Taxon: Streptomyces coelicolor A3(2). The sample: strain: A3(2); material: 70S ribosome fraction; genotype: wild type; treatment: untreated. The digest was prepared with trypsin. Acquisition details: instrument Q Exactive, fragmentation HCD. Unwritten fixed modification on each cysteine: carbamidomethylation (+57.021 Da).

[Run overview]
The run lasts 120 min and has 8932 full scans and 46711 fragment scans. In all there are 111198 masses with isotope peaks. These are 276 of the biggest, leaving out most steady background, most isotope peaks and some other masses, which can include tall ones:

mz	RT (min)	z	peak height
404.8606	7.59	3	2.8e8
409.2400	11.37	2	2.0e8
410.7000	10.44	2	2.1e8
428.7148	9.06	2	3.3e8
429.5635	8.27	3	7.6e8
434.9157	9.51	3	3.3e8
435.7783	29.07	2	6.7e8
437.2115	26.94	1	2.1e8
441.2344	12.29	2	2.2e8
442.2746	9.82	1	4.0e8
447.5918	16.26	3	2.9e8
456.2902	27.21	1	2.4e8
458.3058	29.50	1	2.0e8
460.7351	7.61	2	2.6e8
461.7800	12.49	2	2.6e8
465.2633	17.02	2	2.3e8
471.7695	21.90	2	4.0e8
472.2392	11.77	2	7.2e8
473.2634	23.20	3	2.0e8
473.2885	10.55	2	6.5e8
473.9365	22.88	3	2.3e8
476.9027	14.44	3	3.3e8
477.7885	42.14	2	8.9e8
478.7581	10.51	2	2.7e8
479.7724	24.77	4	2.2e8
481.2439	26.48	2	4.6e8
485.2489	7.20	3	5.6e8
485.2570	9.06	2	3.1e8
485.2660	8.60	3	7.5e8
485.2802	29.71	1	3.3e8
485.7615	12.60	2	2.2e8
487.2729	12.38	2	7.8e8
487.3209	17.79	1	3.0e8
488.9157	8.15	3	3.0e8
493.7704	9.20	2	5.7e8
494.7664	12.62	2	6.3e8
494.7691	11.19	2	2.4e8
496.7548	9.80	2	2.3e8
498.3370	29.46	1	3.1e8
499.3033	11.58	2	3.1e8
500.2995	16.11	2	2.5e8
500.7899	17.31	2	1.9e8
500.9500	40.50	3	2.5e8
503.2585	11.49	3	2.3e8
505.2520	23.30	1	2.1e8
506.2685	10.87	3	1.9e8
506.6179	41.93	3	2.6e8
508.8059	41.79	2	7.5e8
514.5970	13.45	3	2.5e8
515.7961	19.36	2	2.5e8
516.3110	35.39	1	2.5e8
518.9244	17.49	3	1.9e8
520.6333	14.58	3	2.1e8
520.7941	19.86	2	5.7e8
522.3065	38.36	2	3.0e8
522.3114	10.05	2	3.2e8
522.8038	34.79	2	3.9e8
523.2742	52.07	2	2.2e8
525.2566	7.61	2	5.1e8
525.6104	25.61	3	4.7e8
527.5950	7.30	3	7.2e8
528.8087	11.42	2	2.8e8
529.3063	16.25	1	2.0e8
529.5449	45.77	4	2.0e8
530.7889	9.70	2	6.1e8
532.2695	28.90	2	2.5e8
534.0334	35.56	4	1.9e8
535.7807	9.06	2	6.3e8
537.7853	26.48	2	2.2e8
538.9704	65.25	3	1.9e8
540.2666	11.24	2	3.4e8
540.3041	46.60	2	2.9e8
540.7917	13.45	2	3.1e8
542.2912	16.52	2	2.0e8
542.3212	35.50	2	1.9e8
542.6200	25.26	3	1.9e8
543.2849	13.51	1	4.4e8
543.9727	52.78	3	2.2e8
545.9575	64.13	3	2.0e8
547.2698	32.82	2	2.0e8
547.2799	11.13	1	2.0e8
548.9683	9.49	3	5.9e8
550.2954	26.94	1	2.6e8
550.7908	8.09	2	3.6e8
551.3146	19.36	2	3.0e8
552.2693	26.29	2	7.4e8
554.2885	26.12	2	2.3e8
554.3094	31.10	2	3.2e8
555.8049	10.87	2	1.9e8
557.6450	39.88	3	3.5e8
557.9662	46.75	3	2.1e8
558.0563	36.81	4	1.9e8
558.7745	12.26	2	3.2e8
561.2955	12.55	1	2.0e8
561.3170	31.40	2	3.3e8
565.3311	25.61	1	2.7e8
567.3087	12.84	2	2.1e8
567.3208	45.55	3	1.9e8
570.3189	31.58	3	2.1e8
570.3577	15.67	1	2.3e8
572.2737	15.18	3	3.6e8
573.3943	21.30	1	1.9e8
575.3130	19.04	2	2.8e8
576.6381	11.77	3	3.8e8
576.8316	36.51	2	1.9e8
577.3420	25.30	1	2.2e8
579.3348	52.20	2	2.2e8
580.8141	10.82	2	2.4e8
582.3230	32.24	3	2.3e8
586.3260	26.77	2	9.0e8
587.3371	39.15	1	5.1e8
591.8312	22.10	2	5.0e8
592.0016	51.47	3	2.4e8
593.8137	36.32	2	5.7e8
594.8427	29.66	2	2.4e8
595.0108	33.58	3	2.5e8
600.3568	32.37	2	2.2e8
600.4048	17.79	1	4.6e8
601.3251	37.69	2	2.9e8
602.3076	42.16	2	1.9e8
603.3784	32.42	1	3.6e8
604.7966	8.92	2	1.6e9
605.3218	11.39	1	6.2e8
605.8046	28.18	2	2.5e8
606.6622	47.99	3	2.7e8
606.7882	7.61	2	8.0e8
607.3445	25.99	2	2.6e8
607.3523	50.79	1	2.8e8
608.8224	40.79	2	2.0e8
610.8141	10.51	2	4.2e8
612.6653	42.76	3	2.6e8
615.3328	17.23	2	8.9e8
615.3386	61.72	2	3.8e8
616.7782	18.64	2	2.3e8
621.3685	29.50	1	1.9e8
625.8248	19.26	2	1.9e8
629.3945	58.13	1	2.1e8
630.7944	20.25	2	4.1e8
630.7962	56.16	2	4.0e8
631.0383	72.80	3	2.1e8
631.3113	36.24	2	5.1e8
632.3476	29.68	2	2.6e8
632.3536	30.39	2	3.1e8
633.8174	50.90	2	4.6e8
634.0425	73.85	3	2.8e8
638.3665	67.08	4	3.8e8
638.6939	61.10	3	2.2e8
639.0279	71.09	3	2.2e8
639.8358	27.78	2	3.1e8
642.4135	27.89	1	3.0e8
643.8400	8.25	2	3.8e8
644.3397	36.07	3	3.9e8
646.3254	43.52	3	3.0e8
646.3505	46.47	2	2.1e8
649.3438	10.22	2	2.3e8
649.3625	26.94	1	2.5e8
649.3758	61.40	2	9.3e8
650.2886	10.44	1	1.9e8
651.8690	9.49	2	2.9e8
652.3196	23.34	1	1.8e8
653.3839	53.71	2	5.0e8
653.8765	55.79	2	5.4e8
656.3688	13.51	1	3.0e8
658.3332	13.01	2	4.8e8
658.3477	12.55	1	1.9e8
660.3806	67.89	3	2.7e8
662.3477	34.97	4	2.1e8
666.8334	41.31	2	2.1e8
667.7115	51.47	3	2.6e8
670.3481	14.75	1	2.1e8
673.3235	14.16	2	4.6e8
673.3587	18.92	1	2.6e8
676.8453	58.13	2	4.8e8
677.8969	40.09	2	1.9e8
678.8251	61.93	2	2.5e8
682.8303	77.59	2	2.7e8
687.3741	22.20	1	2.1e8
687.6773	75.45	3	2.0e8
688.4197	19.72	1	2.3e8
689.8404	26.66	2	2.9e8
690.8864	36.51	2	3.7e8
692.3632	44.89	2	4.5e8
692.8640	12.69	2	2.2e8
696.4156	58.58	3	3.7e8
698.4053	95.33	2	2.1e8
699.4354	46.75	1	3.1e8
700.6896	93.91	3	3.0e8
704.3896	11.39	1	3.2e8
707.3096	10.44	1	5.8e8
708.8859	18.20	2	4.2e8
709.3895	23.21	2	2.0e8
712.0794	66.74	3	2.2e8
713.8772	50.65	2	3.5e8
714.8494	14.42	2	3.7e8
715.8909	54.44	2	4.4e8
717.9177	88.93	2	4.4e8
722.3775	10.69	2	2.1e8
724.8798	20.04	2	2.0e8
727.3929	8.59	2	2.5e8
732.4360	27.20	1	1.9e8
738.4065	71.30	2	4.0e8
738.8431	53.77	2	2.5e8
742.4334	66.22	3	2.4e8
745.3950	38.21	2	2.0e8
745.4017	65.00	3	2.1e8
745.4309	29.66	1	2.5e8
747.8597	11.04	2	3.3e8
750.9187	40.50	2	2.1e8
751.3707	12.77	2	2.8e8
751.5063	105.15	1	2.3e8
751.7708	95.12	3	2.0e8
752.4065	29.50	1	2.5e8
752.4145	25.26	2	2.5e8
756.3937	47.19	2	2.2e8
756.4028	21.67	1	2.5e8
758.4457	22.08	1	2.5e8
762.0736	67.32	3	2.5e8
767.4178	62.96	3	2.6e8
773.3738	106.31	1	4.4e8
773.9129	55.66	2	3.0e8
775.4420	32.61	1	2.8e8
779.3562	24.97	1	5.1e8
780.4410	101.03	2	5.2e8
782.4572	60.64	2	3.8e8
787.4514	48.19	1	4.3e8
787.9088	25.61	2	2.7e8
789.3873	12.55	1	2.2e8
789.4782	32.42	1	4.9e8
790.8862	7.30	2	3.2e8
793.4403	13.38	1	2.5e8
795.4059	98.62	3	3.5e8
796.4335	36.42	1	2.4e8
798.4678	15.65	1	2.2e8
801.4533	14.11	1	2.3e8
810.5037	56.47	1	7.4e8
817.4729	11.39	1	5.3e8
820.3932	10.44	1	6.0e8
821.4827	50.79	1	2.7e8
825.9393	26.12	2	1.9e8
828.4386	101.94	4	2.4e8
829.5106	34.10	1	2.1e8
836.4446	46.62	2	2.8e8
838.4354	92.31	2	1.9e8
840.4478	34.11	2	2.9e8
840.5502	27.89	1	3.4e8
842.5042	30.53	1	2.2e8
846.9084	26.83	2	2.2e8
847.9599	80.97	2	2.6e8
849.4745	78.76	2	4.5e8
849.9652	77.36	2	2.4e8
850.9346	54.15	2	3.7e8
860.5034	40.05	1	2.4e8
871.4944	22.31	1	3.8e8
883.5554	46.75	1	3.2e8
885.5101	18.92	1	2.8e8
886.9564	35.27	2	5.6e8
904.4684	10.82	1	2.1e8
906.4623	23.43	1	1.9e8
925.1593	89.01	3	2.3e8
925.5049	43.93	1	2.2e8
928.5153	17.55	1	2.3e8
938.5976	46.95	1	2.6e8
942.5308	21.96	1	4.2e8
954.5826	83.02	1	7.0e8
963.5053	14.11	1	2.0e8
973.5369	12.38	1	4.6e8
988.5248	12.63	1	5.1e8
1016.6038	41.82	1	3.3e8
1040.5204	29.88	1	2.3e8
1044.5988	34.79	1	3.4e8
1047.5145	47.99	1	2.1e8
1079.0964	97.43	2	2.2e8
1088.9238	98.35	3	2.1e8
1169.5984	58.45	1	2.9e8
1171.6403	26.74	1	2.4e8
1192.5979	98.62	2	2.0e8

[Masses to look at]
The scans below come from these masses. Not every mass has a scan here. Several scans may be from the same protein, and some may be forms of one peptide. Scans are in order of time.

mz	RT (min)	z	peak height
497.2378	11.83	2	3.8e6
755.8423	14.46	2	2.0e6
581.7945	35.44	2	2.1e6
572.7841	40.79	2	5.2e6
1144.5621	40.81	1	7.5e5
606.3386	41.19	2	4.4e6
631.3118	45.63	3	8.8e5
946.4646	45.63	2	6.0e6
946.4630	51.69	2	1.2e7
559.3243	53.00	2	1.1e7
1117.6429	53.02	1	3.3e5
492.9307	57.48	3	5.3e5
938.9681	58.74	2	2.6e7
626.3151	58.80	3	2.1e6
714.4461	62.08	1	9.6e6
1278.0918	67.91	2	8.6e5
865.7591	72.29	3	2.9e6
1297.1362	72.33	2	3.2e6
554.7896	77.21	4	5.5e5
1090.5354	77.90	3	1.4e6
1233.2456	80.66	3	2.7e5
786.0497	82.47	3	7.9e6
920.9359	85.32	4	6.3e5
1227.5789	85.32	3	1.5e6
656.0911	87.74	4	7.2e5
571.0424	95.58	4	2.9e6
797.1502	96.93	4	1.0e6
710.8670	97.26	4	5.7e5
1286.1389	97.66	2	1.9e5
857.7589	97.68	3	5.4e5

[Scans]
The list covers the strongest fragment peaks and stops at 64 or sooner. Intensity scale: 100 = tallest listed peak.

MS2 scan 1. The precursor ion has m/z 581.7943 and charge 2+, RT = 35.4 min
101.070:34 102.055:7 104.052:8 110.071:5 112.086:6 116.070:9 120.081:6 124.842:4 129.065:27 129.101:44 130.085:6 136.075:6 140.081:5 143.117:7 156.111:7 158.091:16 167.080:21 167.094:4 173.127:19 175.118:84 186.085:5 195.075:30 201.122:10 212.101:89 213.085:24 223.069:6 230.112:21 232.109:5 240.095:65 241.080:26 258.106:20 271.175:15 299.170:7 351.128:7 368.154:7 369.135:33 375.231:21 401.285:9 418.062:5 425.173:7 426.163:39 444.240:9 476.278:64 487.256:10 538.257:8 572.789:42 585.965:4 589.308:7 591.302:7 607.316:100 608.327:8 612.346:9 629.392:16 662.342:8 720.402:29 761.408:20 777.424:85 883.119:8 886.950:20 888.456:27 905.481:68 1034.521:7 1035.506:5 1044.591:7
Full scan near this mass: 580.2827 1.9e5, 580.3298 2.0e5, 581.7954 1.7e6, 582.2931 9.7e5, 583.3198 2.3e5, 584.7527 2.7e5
ID: QEQGLMTSIR
Confidence in the match: almost certain
Source protein: ATP synthase subunit alpha (atpA, Q9K4D5)
Fragment ions:
ion	m/z
y1	175.118
y3	375.231
y4	476.278
y5	607.316
y6	720.402
y7	777.424
y8	905.481
y9	1034.521
b2	258.106
y1-NH3	158.091
y2-NH3	271.175
y5-H2O	589.308
y8-NH3	888.456
y8-H2O++	444.240
b2-H2O	240.095
b2-NH3	241.080
b3-H2O	368.154
b3-NH3	369.135
b4-H2O	425.173
b4-NH3	426.163
b5-H2O	538.257
a1	101.070
a2	230.112
parent-H2O++	572.789
int SI-CO	173.127
int QG	186.085
int SI	201.122
int QGL	299.170
imm E	102.055
imm M	104.052
imm R-NH3	112.086

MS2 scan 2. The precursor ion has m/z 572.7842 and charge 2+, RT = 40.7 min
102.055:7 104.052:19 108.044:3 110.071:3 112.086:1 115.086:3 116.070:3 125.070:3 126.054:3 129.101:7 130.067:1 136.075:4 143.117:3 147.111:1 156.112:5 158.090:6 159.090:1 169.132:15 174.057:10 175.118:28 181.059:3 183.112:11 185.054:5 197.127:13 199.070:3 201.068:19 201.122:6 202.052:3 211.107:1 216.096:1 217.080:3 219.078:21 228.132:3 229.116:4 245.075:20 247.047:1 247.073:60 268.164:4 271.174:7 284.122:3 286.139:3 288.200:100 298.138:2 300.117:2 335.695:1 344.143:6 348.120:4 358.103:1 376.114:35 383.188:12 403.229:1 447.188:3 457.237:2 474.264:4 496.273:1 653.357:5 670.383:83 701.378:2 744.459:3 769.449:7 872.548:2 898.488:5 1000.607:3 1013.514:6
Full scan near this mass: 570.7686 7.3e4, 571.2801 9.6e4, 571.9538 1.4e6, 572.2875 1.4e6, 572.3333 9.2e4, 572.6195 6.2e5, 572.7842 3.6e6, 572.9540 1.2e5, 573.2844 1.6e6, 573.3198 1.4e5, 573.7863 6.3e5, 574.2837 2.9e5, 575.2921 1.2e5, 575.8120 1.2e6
ID: MDEVPVADIR
Confidence in the match: almost certain
Source protein: ATP synthase subunit alpha (atpA, Q9K4D5)
Fragment ions:
ion	m/z
y1	175.118
y2	288.200
y3	403.229
y4	474.264
y6	670.383
y6++	335.695
y7	769.449
y8	898.488
y9	1013.514
b2	247.073
b3	376.114
y1-NH3	158.090
y2-NH3	271.174
y4-NH3	457.237
y6-NH3	653.357
b3-H2O	358.103
a2	219.078
a3	348.120
int VP-CO	169.132
int VP	197.127
int EV-CO	201.122
int EV-H2O	211.107
int DE-CO	217.080
int EV	229.116
int DE	245.075
int PVA	268.164
int VAD	286.139
int DEV	344.143
int PVAD	383.188
int PVADI	496.273
imm E	102.055
imm M	104.052
imm R-NH3	112.086

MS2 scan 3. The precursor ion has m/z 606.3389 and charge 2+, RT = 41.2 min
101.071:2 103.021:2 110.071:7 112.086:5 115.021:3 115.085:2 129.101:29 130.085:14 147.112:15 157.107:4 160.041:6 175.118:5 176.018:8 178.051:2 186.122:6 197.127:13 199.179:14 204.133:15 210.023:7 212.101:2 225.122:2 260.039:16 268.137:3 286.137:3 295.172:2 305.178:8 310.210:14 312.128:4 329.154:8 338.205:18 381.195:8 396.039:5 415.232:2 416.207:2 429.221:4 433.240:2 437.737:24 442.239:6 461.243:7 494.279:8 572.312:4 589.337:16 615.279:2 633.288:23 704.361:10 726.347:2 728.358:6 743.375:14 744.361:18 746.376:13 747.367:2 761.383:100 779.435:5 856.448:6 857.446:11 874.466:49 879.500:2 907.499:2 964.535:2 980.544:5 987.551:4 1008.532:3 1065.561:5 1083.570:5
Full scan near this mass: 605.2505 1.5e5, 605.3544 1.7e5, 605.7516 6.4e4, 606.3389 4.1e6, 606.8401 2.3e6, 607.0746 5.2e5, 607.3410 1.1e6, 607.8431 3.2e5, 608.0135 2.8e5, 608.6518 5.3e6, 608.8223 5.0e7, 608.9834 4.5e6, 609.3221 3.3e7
ID: [Gln->pyro-Glu]-QLIIGDRQTGK
Confidence in the match: almost certain
Source protein: ATP synthase subunit alpha (atpA, Q9K4D5)
Fragment ions:
ion	m/z
y1	147.112
y2	204.133
y3	305.178
y4	433.240
y5	589.337
y5++	295.172
y6	704.361
y7	761.383
y7++	381.195
y8	874.466
y8++	437.737
y9	987.551
y9++	494.279
b2	225.122
b3	338.205
b7	779.435
b8	907.499
b9	1008.532
b10	1065.561
y1-H2O	129.101
y1-NH3	130.085
y2-H2O	186.122
y4-H2O	415.232
y4-NH3	416.207
y5-NH3	572.312
y7-H2O	743.375
y7-NH3	744.361
y8-NH3	857.446
y8-NH3++	429.221
a2	197.127
a3	310.210
a8	879.500
a9	980.544
int IGD	286.137
int GDR	329.154
int IGDR	442.239
imm Q	101.071
imm R-NH3	112.086

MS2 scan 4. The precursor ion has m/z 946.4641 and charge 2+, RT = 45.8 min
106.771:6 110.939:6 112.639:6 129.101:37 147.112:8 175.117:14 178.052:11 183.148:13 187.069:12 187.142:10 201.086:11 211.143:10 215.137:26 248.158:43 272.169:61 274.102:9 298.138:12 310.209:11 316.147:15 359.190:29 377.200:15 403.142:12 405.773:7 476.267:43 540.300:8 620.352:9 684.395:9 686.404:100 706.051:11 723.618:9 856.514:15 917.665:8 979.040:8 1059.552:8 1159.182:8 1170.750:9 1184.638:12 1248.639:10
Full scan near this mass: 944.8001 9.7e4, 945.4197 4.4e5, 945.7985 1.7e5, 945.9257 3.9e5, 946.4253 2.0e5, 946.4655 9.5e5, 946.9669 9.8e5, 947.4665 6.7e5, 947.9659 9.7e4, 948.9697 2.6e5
ID: LSDAEGAGSM[Oxidation]TGLPIVETK
Confidence in the match: highly likely
Source protein: ATP synthase subunit alpha (atpA, Q9K4D5)
Fragment ions:
ion	m/z
y1	147.112
y2	248.158
y3	377.200
y4	476.267
y6	686.404
y8	856.514
y12	1248.639
b3	316.147
y1-H2O	129.101
y3-H2O	359.190
y12-CH4SO	1184.638
b3-H2O	298.138
int LP-CO	183.148
int DA	187.069
int AE	201.086
int LP	211.143
int SDA	274.102
int PIV	310.209
int SDAE	403.142
int PIVET	540.300

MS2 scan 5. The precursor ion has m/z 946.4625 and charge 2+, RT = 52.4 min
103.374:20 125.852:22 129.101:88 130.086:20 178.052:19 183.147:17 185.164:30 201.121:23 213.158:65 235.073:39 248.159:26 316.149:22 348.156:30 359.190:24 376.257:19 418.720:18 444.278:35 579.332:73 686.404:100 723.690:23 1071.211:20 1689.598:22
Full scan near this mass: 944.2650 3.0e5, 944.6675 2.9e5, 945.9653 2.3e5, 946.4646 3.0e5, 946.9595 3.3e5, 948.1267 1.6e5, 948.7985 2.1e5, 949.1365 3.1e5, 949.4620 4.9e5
The same precursor as scan 4, but 7 min later. The peaks in common include scan 4's b3, y2 and y6.
ID: LSDAEGAGSM[Oxidation]TGLPIVETK
Confidence in the match: about even
Source protein: ATP synthase subunit alpha (atpA, Q9K4D5), if the peptide is right
Fragment ions:
ion	m/z
y2	248.159
y6	686.404
b2	201.121
b3	316.149
y1-H2O	129.101
y1-NH3	130.086
y3-H2O	359.190

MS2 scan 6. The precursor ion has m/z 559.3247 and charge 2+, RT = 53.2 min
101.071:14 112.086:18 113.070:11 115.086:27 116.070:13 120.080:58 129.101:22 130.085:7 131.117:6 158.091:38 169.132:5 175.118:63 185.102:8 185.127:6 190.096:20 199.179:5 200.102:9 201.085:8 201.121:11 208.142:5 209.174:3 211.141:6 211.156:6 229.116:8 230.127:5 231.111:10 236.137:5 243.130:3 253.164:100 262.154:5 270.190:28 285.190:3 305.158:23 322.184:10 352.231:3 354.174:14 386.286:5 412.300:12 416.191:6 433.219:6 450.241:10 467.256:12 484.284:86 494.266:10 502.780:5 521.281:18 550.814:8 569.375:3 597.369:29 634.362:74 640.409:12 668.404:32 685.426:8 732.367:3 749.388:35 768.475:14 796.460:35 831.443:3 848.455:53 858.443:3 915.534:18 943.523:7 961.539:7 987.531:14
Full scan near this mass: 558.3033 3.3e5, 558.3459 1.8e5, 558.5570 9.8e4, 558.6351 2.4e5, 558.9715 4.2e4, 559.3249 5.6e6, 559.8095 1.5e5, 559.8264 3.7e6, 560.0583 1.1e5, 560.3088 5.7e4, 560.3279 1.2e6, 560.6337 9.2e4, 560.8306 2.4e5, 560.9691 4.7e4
ID: LRVDLAQFR
Confidence in the match: almost certain
Source protein: ATP synthase subunit alpha (atpA, Q9K4D5)
Fragment ions:
ion	m/z
y1	175.118
y2	322.184
y3	450.241
y4	521.281
y5	634.362
y6	749.388
y7	848.455
y8++	502.780
b2	270.190
b4	484.284
b5	597.369
b6	668.404
b7	796.460
b8	943.523
y1-NH3	158.091
y2-NH3	305.158
y3-NH3	433.219
y6-NH3	732.367
y8-NH3	987.531
y8-NH3++	494.266
b2-NH3	253.164
b3-NH3	352.231
b4-NH3	467.256
a5	569.375
a6	640.409
a8	915.534
parent-NH3++	550.814
int LA	185.127
int AQ	200.102
int DL-CO	201.121
int DL	229.116
imm Q	101.071
imm R-NH3	112.086
imm F	120.080

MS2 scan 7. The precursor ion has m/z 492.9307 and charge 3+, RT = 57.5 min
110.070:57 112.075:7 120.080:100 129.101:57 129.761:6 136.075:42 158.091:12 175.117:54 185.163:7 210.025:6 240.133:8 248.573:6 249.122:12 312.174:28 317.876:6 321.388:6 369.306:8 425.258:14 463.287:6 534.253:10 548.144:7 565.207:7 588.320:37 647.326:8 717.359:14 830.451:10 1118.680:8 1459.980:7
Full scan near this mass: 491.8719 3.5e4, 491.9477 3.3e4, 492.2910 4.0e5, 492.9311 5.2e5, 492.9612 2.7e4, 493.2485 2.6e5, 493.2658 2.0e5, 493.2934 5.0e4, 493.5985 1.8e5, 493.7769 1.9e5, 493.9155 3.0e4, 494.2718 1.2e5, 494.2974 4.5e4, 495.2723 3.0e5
ID: FEKELLEYLHR
Confidence in the match: almost certain
Source protein: ATP synthase subunit alpha (atpA, Q9K4D5)
Fragment ions:
ion	m/z
y1	175.117
y2	312.174
y3	425.258
y4	588.320
y5	717.359
y6	830.451
b4	534.253
b5	647.326
y1-NH3	158.091
a2	249.122
imm H	110.070
imm F	120.080
imm Y	136.075

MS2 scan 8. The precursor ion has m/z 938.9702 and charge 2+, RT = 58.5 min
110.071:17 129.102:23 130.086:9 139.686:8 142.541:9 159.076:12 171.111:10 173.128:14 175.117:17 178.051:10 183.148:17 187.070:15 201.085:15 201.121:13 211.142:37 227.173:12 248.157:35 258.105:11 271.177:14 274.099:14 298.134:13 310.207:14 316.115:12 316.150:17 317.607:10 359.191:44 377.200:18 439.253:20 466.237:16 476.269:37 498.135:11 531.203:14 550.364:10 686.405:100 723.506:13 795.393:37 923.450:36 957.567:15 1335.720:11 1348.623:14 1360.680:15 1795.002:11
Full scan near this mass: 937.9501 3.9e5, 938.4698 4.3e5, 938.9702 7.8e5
ID: LSDAEGAGSMTGLPIVETK at M+1
Confidence in the match: highly likely
Source protein: ATP synthase subunit alpha (atpA, Q9K4D5)
Fragment ions:
ion	m/z
y2	248.157
y3	377.200
y4	476.269
y6	686.405
y9	957.567
y14	1360.680
b2	201.121
b3	316.150
y1-H2O	129.102
y1-NH3	130.086
y3-H2O	359.191
b3-H2O	298.134
a2	173.128
int AEG	258.105
int SDA	274.099
int DAE	316.115
int PIVE	439.253

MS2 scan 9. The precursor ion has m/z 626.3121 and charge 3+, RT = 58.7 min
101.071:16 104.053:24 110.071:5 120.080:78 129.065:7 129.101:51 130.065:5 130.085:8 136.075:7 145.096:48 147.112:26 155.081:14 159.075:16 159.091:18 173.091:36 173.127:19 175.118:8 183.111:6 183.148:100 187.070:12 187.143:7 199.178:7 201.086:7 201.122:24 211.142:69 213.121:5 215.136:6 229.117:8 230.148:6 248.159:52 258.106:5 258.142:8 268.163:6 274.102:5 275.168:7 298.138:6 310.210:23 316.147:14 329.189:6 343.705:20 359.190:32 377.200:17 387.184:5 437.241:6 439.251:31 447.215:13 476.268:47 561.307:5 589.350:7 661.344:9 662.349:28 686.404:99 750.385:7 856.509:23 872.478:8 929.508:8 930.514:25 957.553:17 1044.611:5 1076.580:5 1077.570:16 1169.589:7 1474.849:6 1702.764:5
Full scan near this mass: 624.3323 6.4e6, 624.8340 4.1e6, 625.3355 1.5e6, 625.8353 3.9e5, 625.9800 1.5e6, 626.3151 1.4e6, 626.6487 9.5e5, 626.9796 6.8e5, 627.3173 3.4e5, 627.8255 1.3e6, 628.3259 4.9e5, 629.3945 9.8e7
ID: LSDAEGAGSMTGLPIVETK at M+1
Confidence in the match: almost certain
Source protein: ATP synthase subunit alpha (atpA, Q9K4D5)
Fragment ions:
ion	m/z
y1	147.112
y2	248.159
y3	377.200
y4	476.268
y5	589.350
y6	686.404
y6++	343.705
y8	856.509
y9	957.553
b2	201.122
b3	316.147
b4	387.184
y1-H2O	129.101
y1-NH3	130.085
y2-H2O	230.148
y3-H2O	359.190
b2-H2O	183.111
b3-H2O	298.138
a2	173.127
int AEG	258.106
int GLP	268.163
int SDA	274.102
int PIV	310.210
int PIVE	439.251
imm M	104.053

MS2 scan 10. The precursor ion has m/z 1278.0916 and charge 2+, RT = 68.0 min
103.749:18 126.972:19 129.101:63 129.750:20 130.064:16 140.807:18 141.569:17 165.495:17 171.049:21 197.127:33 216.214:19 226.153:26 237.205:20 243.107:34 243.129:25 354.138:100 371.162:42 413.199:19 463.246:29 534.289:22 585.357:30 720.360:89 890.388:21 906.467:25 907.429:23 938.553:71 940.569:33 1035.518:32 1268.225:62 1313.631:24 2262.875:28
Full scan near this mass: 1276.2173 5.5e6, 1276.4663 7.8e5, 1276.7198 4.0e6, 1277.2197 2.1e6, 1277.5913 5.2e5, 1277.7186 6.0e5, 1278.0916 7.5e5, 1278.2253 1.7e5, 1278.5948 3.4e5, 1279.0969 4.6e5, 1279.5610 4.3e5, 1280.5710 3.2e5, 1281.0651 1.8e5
ID: QNQYQPMSTEDQVVSVWAGTTGK at M+1
Confidence in the match: highly likely
Source protein: ATP synthase subunit alpha (atpA, Q9K4D5)
Fragment ions:
ion	m/z
y5	463.246
y6	534.289
y7	720.360
y9	906.467
b2	243.107
b3	371.162
b7	890.388
y1-H2O	129.101
b3-NH3	354.138

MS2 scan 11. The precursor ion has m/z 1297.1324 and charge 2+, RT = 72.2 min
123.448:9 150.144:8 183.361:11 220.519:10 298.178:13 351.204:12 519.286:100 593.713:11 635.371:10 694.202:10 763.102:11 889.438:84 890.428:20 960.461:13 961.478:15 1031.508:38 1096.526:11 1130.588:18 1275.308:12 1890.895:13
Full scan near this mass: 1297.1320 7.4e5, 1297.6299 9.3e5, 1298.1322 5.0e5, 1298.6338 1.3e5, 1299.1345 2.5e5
ID: GALEEN[Deamidated]GALEYTTIVAAPASDPAGFK
Confidence in the match: about even
Source protein: ATP synthase subunit alpha (atpA, Q9K4D5), if the peptide is right
Fragment ions:
ion	m/z
y3	351.204
y5	519.286
y9	889.438
y10	960.461
y11	1031.508
y12	1130.588
y19++	961.478

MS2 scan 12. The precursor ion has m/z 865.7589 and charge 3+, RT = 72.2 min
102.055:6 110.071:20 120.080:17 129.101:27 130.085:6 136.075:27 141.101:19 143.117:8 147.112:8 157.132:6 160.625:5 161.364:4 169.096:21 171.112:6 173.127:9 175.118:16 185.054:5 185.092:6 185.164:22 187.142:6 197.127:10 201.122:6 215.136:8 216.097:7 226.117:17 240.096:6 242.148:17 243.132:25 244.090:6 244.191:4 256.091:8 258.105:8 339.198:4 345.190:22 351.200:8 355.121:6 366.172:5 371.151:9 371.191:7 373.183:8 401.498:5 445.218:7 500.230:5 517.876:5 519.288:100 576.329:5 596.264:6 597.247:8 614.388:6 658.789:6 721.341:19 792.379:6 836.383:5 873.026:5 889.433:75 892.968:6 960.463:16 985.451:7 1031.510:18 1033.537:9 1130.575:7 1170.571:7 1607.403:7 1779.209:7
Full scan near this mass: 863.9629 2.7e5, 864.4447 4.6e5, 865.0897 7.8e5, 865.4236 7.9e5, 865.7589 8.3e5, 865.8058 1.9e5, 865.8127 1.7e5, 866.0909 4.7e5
ID: GALEEN[Deamidated]GALEYTTIVAAPASDPAGFK at M+2
Confidence in the match: highly likely
Source protein: ATP synthase subunit alpha (atpA, Q9K4D5)
Fragment ions:
ion	m/z
y1	147.112
y3	351.200
y5	519.288
y7	721.341
y8	792.379
y9	889.433
y9++	445.218
y10	960.463
y11	1031.510
y12	1130.575
b3	242.148
b4	371.191
b5	500.230
b10	985.451
y1-H2O	129.101
y1-NH3	130.085
b6-H2O	597.247
int AP-CO	141.101
int VA-CO	143.117
int AP	169.096
int VA	171.112
int TI-CO	187.142
int TI-H2O	197.127
int TI	215.136
int PAG	226.117
int LE	243.132
int N[Deamidated]GA	244.090
int VAAP	339.198
int PASD	371.151
int PAGF	373.183
imm E	102.055
imm F	120.080
imm Y	136.075

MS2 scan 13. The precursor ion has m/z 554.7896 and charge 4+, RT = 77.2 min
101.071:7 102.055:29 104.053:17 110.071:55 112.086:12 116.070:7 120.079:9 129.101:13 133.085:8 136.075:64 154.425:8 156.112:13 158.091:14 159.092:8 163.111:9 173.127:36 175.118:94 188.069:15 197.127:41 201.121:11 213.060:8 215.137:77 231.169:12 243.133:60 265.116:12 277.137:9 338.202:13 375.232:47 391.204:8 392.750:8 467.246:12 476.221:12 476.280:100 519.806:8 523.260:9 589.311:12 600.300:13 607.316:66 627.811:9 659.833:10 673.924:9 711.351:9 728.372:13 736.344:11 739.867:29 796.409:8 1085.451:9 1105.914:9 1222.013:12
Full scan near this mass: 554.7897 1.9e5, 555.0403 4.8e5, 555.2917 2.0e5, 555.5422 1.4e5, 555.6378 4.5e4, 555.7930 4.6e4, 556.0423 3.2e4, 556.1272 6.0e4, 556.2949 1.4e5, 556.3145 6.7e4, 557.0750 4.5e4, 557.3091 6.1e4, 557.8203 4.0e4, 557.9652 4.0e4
Compared with scan 1, the neutral mass is about 1053.56 Da heavier. Shared peaks include that scan's y1, y3, y4 and y5.
ID: ELLEYLHRQEQGLMTSIR
Confidence in the match: highly likely
Source protein: ATP synthase subunit alpha (atpA, Q9K4D5)
Fragment ions:
ion	m/z
y1	175.118
y3	375.232
y4	476.280
y5	607.316
y12++	728.372
b2	243.133
y1-NH3	158.091
y5-H2O	589.311
b3-H2O	338.202
b4-H2O	467.246
b11-H2O++	711.351
b12-H2O++	739.867
b13-H2O++	796.409
a1	102.055
a2	215.137
int SI-CO	173.127
int SI	201.121
imm Q	101.071
imm M	104.053
imm H	110.071
imm R-NH3	112.086
imm Y	136.075

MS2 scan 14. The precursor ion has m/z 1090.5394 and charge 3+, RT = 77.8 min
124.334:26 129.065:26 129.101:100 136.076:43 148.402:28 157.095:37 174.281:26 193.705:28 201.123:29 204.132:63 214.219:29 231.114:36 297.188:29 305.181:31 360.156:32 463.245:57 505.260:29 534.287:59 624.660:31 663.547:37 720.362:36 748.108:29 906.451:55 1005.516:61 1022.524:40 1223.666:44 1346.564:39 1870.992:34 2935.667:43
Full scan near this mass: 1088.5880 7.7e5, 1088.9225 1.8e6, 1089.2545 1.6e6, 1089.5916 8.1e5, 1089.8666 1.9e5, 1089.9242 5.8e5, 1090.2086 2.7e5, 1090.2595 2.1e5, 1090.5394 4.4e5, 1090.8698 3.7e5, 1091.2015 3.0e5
ID: MVELLKQNQYQPMSTEDQVVSVWAGTTGK at M+2
Confidence in the match: highly likely
Source protein: ATP synthase subunit alpha (atpA, Q9K4D5)
Fragment ions:
ion	m/z
y2	204.132
y3	305.181
y5	463.245
y6	534.287
y7	720.362
y9	906.451
y10	1005.516
b2	231.114
b3	360.156
y1-H2O	129.101
int AG	129.065
imm Y	136.076

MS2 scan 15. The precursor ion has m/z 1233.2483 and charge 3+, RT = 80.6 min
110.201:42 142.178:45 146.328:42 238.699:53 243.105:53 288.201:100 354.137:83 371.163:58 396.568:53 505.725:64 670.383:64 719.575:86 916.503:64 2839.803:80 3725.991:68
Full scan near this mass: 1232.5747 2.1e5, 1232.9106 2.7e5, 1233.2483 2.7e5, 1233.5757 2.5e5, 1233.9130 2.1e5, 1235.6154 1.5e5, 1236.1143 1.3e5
ID: QNQYQPMSTEDQVVSVWAGTTGKM[Oxidation]DEVPVADIR at M+2
Confidence in the match: about even
Other candidates: QNQYQPM[Oxidation]STEDQVVSVWAGTTGKMDEVPVADIR at M+2, less likely
Source protein: ATP synthase subunit alpha (atpA, Q9K4D5), if the peptide is right
Fragment ions, assuming the first:
ion	m/z
y2	288.201
y6	670.383
b2	243.105
b3	371.163
b3-NH3	354.137

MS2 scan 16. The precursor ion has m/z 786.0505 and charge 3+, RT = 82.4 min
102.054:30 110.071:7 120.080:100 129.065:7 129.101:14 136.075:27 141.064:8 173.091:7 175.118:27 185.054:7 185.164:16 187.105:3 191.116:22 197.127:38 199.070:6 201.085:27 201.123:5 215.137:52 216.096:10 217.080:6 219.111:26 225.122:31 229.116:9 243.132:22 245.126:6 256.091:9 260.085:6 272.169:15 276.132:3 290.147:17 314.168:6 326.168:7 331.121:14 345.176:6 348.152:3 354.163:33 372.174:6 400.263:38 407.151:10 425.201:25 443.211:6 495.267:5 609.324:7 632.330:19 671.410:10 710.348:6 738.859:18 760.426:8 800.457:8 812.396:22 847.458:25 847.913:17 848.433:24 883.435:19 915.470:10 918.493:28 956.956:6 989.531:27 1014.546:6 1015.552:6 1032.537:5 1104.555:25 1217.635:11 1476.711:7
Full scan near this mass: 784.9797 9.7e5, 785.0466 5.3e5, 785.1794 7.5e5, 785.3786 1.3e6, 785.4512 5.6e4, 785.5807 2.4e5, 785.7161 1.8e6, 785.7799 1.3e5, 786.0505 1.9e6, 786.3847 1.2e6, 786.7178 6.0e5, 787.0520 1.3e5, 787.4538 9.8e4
ID: ELEAFAAFGSDLDAASKSQLER at M+1
Confidence in the match: almost certain
Source protein: ATP synthase subunit alpha (atpA, Q9K4D5)
Fragment ions:
ion	m/z
y1	175.118
y5	632.330
y6	760.426
y7	847.458
y8	918.493
y9	989.531
y9++	495.267
y10	1104.555
y11	1217.635
y11++	609.324
y13++	710.348
y14	1476.711
y14++	738.859
y15++	812.396
y16++	847.913
y17++	883.435
y18++	956.956
b2	243.132
b3	372.174
b4	443.211
b2-H2O	225.122
b3-H2O	354.163
b4-H2O	425.201
a1	102.054
a2	215.137
int EA-CO	173.091
int AF-CO	191.116
int EA	201.085
int DL-CO	201.123
int SQ	216.096
int AF	219.111
int DL	229.116
int GSD	260.085
int AFG	276.132
int AFA	290.147
int LEA	314.168
int EAF	348.152
int FGSD	407.151
imm F	120.080

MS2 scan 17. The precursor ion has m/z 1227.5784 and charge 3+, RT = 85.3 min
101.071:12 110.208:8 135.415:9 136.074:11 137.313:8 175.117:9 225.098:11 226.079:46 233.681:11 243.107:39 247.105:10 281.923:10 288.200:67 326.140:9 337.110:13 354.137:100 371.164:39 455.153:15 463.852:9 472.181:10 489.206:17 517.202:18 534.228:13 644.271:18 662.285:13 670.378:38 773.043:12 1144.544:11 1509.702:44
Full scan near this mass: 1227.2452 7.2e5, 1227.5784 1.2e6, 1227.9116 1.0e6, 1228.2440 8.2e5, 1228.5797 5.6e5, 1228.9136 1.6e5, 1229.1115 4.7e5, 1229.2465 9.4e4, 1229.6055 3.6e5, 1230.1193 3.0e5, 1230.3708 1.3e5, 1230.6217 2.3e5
ID: QNQYQPMSTEDQVVSVWAGTTGKMDEVPVADIR at M+1
Confidence in the match: about even
Source protein: ATP synthase subunit alpha (atpA, Q9K4D5), if the peptide is right
Fragment ions:
ion	m/z
y1	175.117
y2	288.200
y6	670.378
y10	1144.544
y28++	1509.702
b2	243.107
b3	371.164
b4	534.228
b5	662.285
b2-H2O	225.098
b2-NH3	226.079
b3-NH3	354.137
b4-NH3	517.202
b5-H2O	644.271
a1	101.071
imm Y	136.074

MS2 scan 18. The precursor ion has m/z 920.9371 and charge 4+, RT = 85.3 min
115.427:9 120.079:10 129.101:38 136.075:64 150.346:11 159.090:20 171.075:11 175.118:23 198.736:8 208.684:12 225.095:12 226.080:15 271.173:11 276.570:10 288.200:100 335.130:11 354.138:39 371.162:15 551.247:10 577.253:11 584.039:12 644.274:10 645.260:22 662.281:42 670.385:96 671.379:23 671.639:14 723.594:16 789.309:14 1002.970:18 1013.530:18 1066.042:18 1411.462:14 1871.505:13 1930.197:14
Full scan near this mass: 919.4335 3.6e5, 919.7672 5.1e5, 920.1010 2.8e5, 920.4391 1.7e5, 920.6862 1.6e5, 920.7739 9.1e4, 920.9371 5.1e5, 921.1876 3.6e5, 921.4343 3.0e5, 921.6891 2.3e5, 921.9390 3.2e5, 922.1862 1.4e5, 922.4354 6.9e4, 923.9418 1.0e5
ID: QNQYQPMSTEDQVVSVWAGTTGKMDEVPVADIR at M+1
Confidence in the match: about even
Source protein: ATP synthase subunit alpha (atpA, Q9K4D5), if the peptide is right
Fragment ions:
ion	m/z
y1	175.118
y2	288.200
y6	670.385
y9	1013.530
y20++	1066.042
b3	371.162
b5	662.281
y2-NH3	271.173
b2-H2O	225.095
b2-NH3	226.080
b3-NH3	354.138
b5-H2O	644.274
b5-NH3	645.260
imm Y	136.075
imm W	159.090

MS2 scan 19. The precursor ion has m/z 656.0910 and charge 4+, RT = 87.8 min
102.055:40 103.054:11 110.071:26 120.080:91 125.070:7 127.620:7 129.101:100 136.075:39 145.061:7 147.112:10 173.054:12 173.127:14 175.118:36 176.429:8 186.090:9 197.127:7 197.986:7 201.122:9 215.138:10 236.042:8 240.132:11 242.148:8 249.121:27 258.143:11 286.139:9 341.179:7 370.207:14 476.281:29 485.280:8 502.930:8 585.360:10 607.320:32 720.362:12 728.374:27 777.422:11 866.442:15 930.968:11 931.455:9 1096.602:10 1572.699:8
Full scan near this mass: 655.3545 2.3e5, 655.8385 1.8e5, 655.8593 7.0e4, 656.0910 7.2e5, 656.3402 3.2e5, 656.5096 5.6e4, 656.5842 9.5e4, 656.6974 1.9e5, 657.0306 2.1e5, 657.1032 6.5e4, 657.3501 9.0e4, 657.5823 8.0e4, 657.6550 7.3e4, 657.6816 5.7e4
ID: FEKELLEYLHRQEQGLMTSIR at M+1
Confidence in the match: highly likely
Source protein: ATP synthase subunit alpha (atpA, Q9K4D5)
Fragment ions:
ion	m/z
y1	175.118
y4	476.281
y5	607.320
y7	777.422
y12++	728.374
y14++	866.442
y15++	930.968
a2	249.121
int SI-CO	173.127
int SI	201.122
int EK-H2O	240.132
int EK	258.143
imm E	102.055
imm H	110.071
imm F	120.080
imm Y	136.075

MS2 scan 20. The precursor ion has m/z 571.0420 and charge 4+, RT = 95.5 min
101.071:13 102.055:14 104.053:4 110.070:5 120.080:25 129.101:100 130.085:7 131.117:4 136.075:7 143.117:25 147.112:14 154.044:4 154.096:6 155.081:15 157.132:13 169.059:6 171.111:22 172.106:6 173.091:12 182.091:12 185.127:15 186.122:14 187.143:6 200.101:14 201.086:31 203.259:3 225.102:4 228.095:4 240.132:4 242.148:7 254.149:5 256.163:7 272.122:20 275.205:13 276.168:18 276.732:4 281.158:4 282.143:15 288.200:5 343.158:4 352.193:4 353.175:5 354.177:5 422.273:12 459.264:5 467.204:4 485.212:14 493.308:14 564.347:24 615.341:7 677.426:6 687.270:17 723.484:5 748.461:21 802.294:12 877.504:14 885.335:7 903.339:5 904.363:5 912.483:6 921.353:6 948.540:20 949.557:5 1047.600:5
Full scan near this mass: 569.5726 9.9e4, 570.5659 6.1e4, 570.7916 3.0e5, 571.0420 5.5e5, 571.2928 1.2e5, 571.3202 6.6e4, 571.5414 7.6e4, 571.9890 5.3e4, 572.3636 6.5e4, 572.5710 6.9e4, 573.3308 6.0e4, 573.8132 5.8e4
ID: EGGKMSDDTLQAVAEAIAAFKK at M+1
Confidence in the match: almost certain
Source protein: ATP synthase subunit alpha (atpA, Q9K4D5)
Fragment ions:
ion	m/z
y1	147.112
y2	275.205
y3	422.273
y4	493.308
y5	564.347
y6	677.426
y7	748.461
y8	877.504
y9	948.540
y10	1047.600
b9	921.353
y1-H2O	129.101
y1-NH3	130.085
y12-NH3++	615.341
b2-H2O	169.059
b4-H2O	354.177
b5-H2O	485.212
b7-H2O	687.270
b8-H2O	802.294
b9-H2O	903.339
a1	102.055
int AVA	242.148
int AIA	256.163
int AEA	272.122
imm Q	101.071
imm M	104.053
imm F	120.080

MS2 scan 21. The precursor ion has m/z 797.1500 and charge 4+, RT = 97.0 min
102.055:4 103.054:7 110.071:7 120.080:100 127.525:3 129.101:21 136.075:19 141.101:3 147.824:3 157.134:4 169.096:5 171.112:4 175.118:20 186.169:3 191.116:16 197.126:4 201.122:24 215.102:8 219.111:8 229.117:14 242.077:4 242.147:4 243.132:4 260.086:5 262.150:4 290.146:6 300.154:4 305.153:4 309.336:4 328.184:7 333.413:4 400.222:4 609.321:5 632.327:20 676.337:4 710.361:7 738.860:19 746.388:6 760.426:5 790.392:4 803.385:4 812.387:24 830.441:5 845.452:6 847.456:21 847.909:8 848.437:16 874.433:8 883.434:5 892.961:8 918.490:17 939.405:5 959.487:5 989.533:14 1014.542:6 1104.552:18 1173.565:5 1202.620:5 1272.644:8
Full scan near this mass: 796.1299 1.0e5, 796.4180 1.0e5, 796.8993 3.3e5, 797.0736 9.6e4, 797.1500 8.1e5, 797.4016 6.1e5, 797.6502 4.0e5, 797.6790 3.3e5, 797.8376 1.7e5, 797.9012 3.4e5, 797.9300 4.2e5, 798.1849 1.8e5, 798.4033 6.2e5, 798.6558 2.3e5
ID: VDLAQFRELEAFAAFGSDLDAASKSQLER at M+1
Confidence in the match: almost certain
Source protein: ATP synthase subunit alpha (atpA, Q9K4D5)
Fragment ions:
ion	m/z
y1	175.118
y5	632.327
y6	760.426
y7	847.456
y8	918.490
y9	989.533
y10	1104.552
y11++	609.321
y14++	738.860
y15++	812.387
y16++	847.909
b2	215.102
b3	328.184
b7	830.441
b8	959.487
b11	1272.644
b12++	710.361
b16++	883.434
y3-NH3	400.222
y15-H2O++	803.385
b16-H2O++	874.433
int AF-CO	191.116
int DL-CO	201.122
int AF	219.111
int DL	229.117
int GSD-H2O	242.077
int QL	242.147
int EL	243.132
int GSD	260.086
int AFA	290.146
int DLA	300.154
imm E	102.055
imm F	120.080

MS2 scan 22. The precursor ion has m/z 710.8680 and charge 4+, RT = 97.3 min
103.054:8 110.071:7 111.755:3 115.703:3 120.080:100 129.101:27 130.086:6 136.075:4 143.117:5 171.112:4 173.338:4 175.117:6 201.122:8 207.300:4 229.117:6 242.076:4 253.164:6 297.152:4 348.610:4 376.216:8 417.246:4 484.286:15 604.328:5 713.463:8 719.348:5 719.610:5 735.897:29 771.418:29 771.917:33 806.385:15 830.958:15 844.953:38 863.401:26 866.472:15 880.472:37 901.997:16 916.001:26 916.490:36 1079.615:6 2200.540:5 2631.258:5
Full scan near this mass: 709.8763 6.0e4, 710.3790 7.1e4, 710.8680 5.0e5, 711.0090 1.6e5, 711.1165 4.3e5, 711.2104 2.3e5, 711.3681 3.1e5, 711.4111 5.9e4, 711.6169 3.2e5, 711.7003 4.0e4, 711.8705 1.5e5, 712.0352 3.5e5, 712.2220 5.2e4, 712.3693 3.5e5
ID: LRVDLAQFRELEAFAAFGSDLDAASK
Confidence in the match: highly likely
Source protein: ATP synthase subunit alpha (atpA, Q9K4D5)
Fragment ions:
ion	m/z
y4	376.216
y6	604.328
y7	719.348
y8	806.385
y9	863.401
b4	484.286
b12++	735.897
b13++	771.418
b14++	844.953
b15++	880.472
b16++	916.001
y1-H2O	129.101
y1-NH3	130.086
b2-NH3	253.164
int DL-CO	201.122
int DL	229.117
imm F	120.080
b13++ 13C	771.917

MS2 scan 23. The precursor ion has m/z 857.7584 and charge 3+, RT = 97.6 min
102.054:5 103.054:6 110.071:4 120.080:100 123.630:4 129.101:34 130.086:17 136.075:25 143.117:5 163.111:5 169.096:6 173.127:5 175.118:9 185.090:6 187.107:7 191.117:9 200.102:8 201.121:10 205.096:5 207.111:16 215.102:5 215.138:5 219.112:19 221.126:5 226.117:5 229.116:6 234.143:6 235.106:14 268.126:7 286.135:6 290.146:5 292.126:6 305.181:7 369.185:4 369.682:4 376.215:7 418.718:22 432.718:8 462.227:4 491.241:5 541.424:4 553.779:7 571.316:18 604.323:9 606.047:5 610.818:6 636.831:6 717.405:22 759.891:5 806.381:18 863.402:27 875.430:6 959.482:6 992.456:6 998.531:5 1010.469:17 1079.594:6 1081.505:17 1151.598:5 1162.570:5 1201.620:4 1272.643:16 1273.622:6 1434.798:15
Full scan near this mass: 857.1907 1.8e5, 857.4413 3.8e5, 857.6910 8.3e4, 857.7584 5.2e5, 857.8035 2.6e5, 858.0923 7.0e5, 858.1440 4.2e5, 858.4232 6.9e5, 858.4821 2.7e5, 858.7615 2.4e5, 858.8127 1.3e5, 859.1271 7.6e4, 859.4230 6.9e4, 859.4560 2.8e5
Relative to scan 22, the neutral mass is about 269.19 Da lighter. The peaks in common include that scan's y4, y6, y8 and y9. Shifted by that mass, divided by the ion's charge: scan 22's b4 to 215.102 (b2 here), b13++ to 636.831 (b11++ here).
ID: VDLAQFRELEAFAAFGSDLDAASK
Confidence in the match: almost certain
Source protein: ATP synthase subunit alpha (atpA, Q9K4D5)
Fragment ions:
ion	m/z
y2	234.143
y3	305.181
y4	376.215
y5	491.241
y6	604.323
y8	806.381
y9	863.402
y10	1010.469
y11	1081.505
b2	215.102
b8	959.482
b10	1201.620
b11	1272.643
b11++	636.831
y1-H2O	129.101
y1-NH3	130.086
y10-H2O	992.456
a2	187.107
int AF-CO	191.117
int AQ	200.102
int DL-CO	201.121
int FG	205.096
int AF	219.112
int DL	229.116
int AFA	290.146
int FGS	292.126
imm E	102.054
imm F	120.080

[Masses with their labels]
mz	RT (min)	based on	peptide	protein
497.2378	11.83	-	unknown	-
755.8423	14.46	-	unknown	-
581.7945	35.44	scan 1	QEQGLMTSIR	atpA
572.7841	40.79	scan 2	MDEVPVADIR	atpA
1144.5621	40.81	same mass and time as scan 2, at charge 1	MDEVPVADIR	atpA
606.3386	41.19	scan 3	[Gln->pyro-Glu]-QLIIGDRQTGK	atpA
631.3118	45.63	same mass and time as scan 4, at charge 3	LSDAEGAGSM[Oxidation]TGLPIVETK	atpA
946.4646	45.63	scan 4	LSDAEGAGSM[Oxidation]TGLPIVETK	atpA
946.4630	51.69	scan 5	LSDAEGAGSM[Oxidation]TGLPIVETK (uncertain)	atpA, if the peptide is right
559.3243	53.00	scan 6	LRVDLAQFR	atpA
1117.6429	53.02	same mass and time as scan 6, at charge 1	LRVDLAQFR	atpA
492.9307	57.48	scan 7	FEKELLEYLHR	atpA
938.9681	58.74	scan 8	LSDAEGAGSMTGLPIVETK at M+1	atpA
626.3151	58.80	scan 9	LSDAEGAGSMTGLPIVETK at M+1	atpA
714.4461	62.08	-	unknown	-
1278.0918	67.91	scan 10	QNQYQPMSTEDQVVSVWAGTTGK at M+1	atpA
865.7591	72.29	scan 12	GALEEN[Deamidated]GALEYTTIVAAPASDPAGFK at M+2	atpA
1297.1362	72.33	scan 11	GALEEN[Deamidated]GALEYTTIVAAPASDPAGFK (uncertain)	atpA, if the peptide is right
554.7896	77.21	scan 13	ELLEYLHRQEQGLMTSIR	atpA
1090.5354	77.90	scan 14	MVELLKQNQYQPMSTEDQVVSVWAGTTGK at M+2	atpA
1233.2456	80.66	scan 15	QNQYQPMSTEDQVVSVWAGTTGKM[Oxidation]DEVPVADIR at M+2 (only a guess)	atpA, if the peptide is right
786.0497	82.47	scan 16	ELEAFAAFGSDLDAASKSQLER at M+1	atpA
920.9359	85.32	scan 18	QNQYQPMSTEDQVVSVWAGTTGKMDEVPVADIR at M+1 (uncertain)	atpA, if the peptide is right
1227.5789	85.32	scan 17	QNQYQPMSTEDQVVSVWAGTTGKMDEVPVADIR at M+1 (uncertain)	atpA, if the peptide is right
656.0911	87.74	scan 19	FEKELLEYLHRQEQGLMTSIR at M+1	atpA
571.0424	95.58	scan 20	EGGKMSDDTLQAVAEAIAAFKK at M+1	atpA
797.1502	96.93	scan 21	VDLAQFRELEAFAAFGSDLDAASKSQLER at M+1	atpA
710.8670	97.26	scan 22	LRVDLAQFRELEAFAAFGSDLDAASK	atpA
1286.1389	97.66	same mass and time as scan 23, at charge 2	VDLAQFRELEAFAAFGSDLDAASK	atpA
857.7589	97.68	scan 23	VDLAQFRELEAFAAFGSDLDAASK	atpA

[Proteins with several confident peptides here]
- Scans 1, 2, 3, 4, 6, 7, 8, 9, 10, 12, 13, 14, 16, 19, 20, 21, 22 and 23: 16 peptides of ATP synthase subunit alpha (atpA, Q9K4D5). These scans cover residues 169-179, 222-247, 316-334, 394-424, 428-466 and 468-510 of its 529 residues. Scans 5, 11, 15, 17 and 18 may belong here too.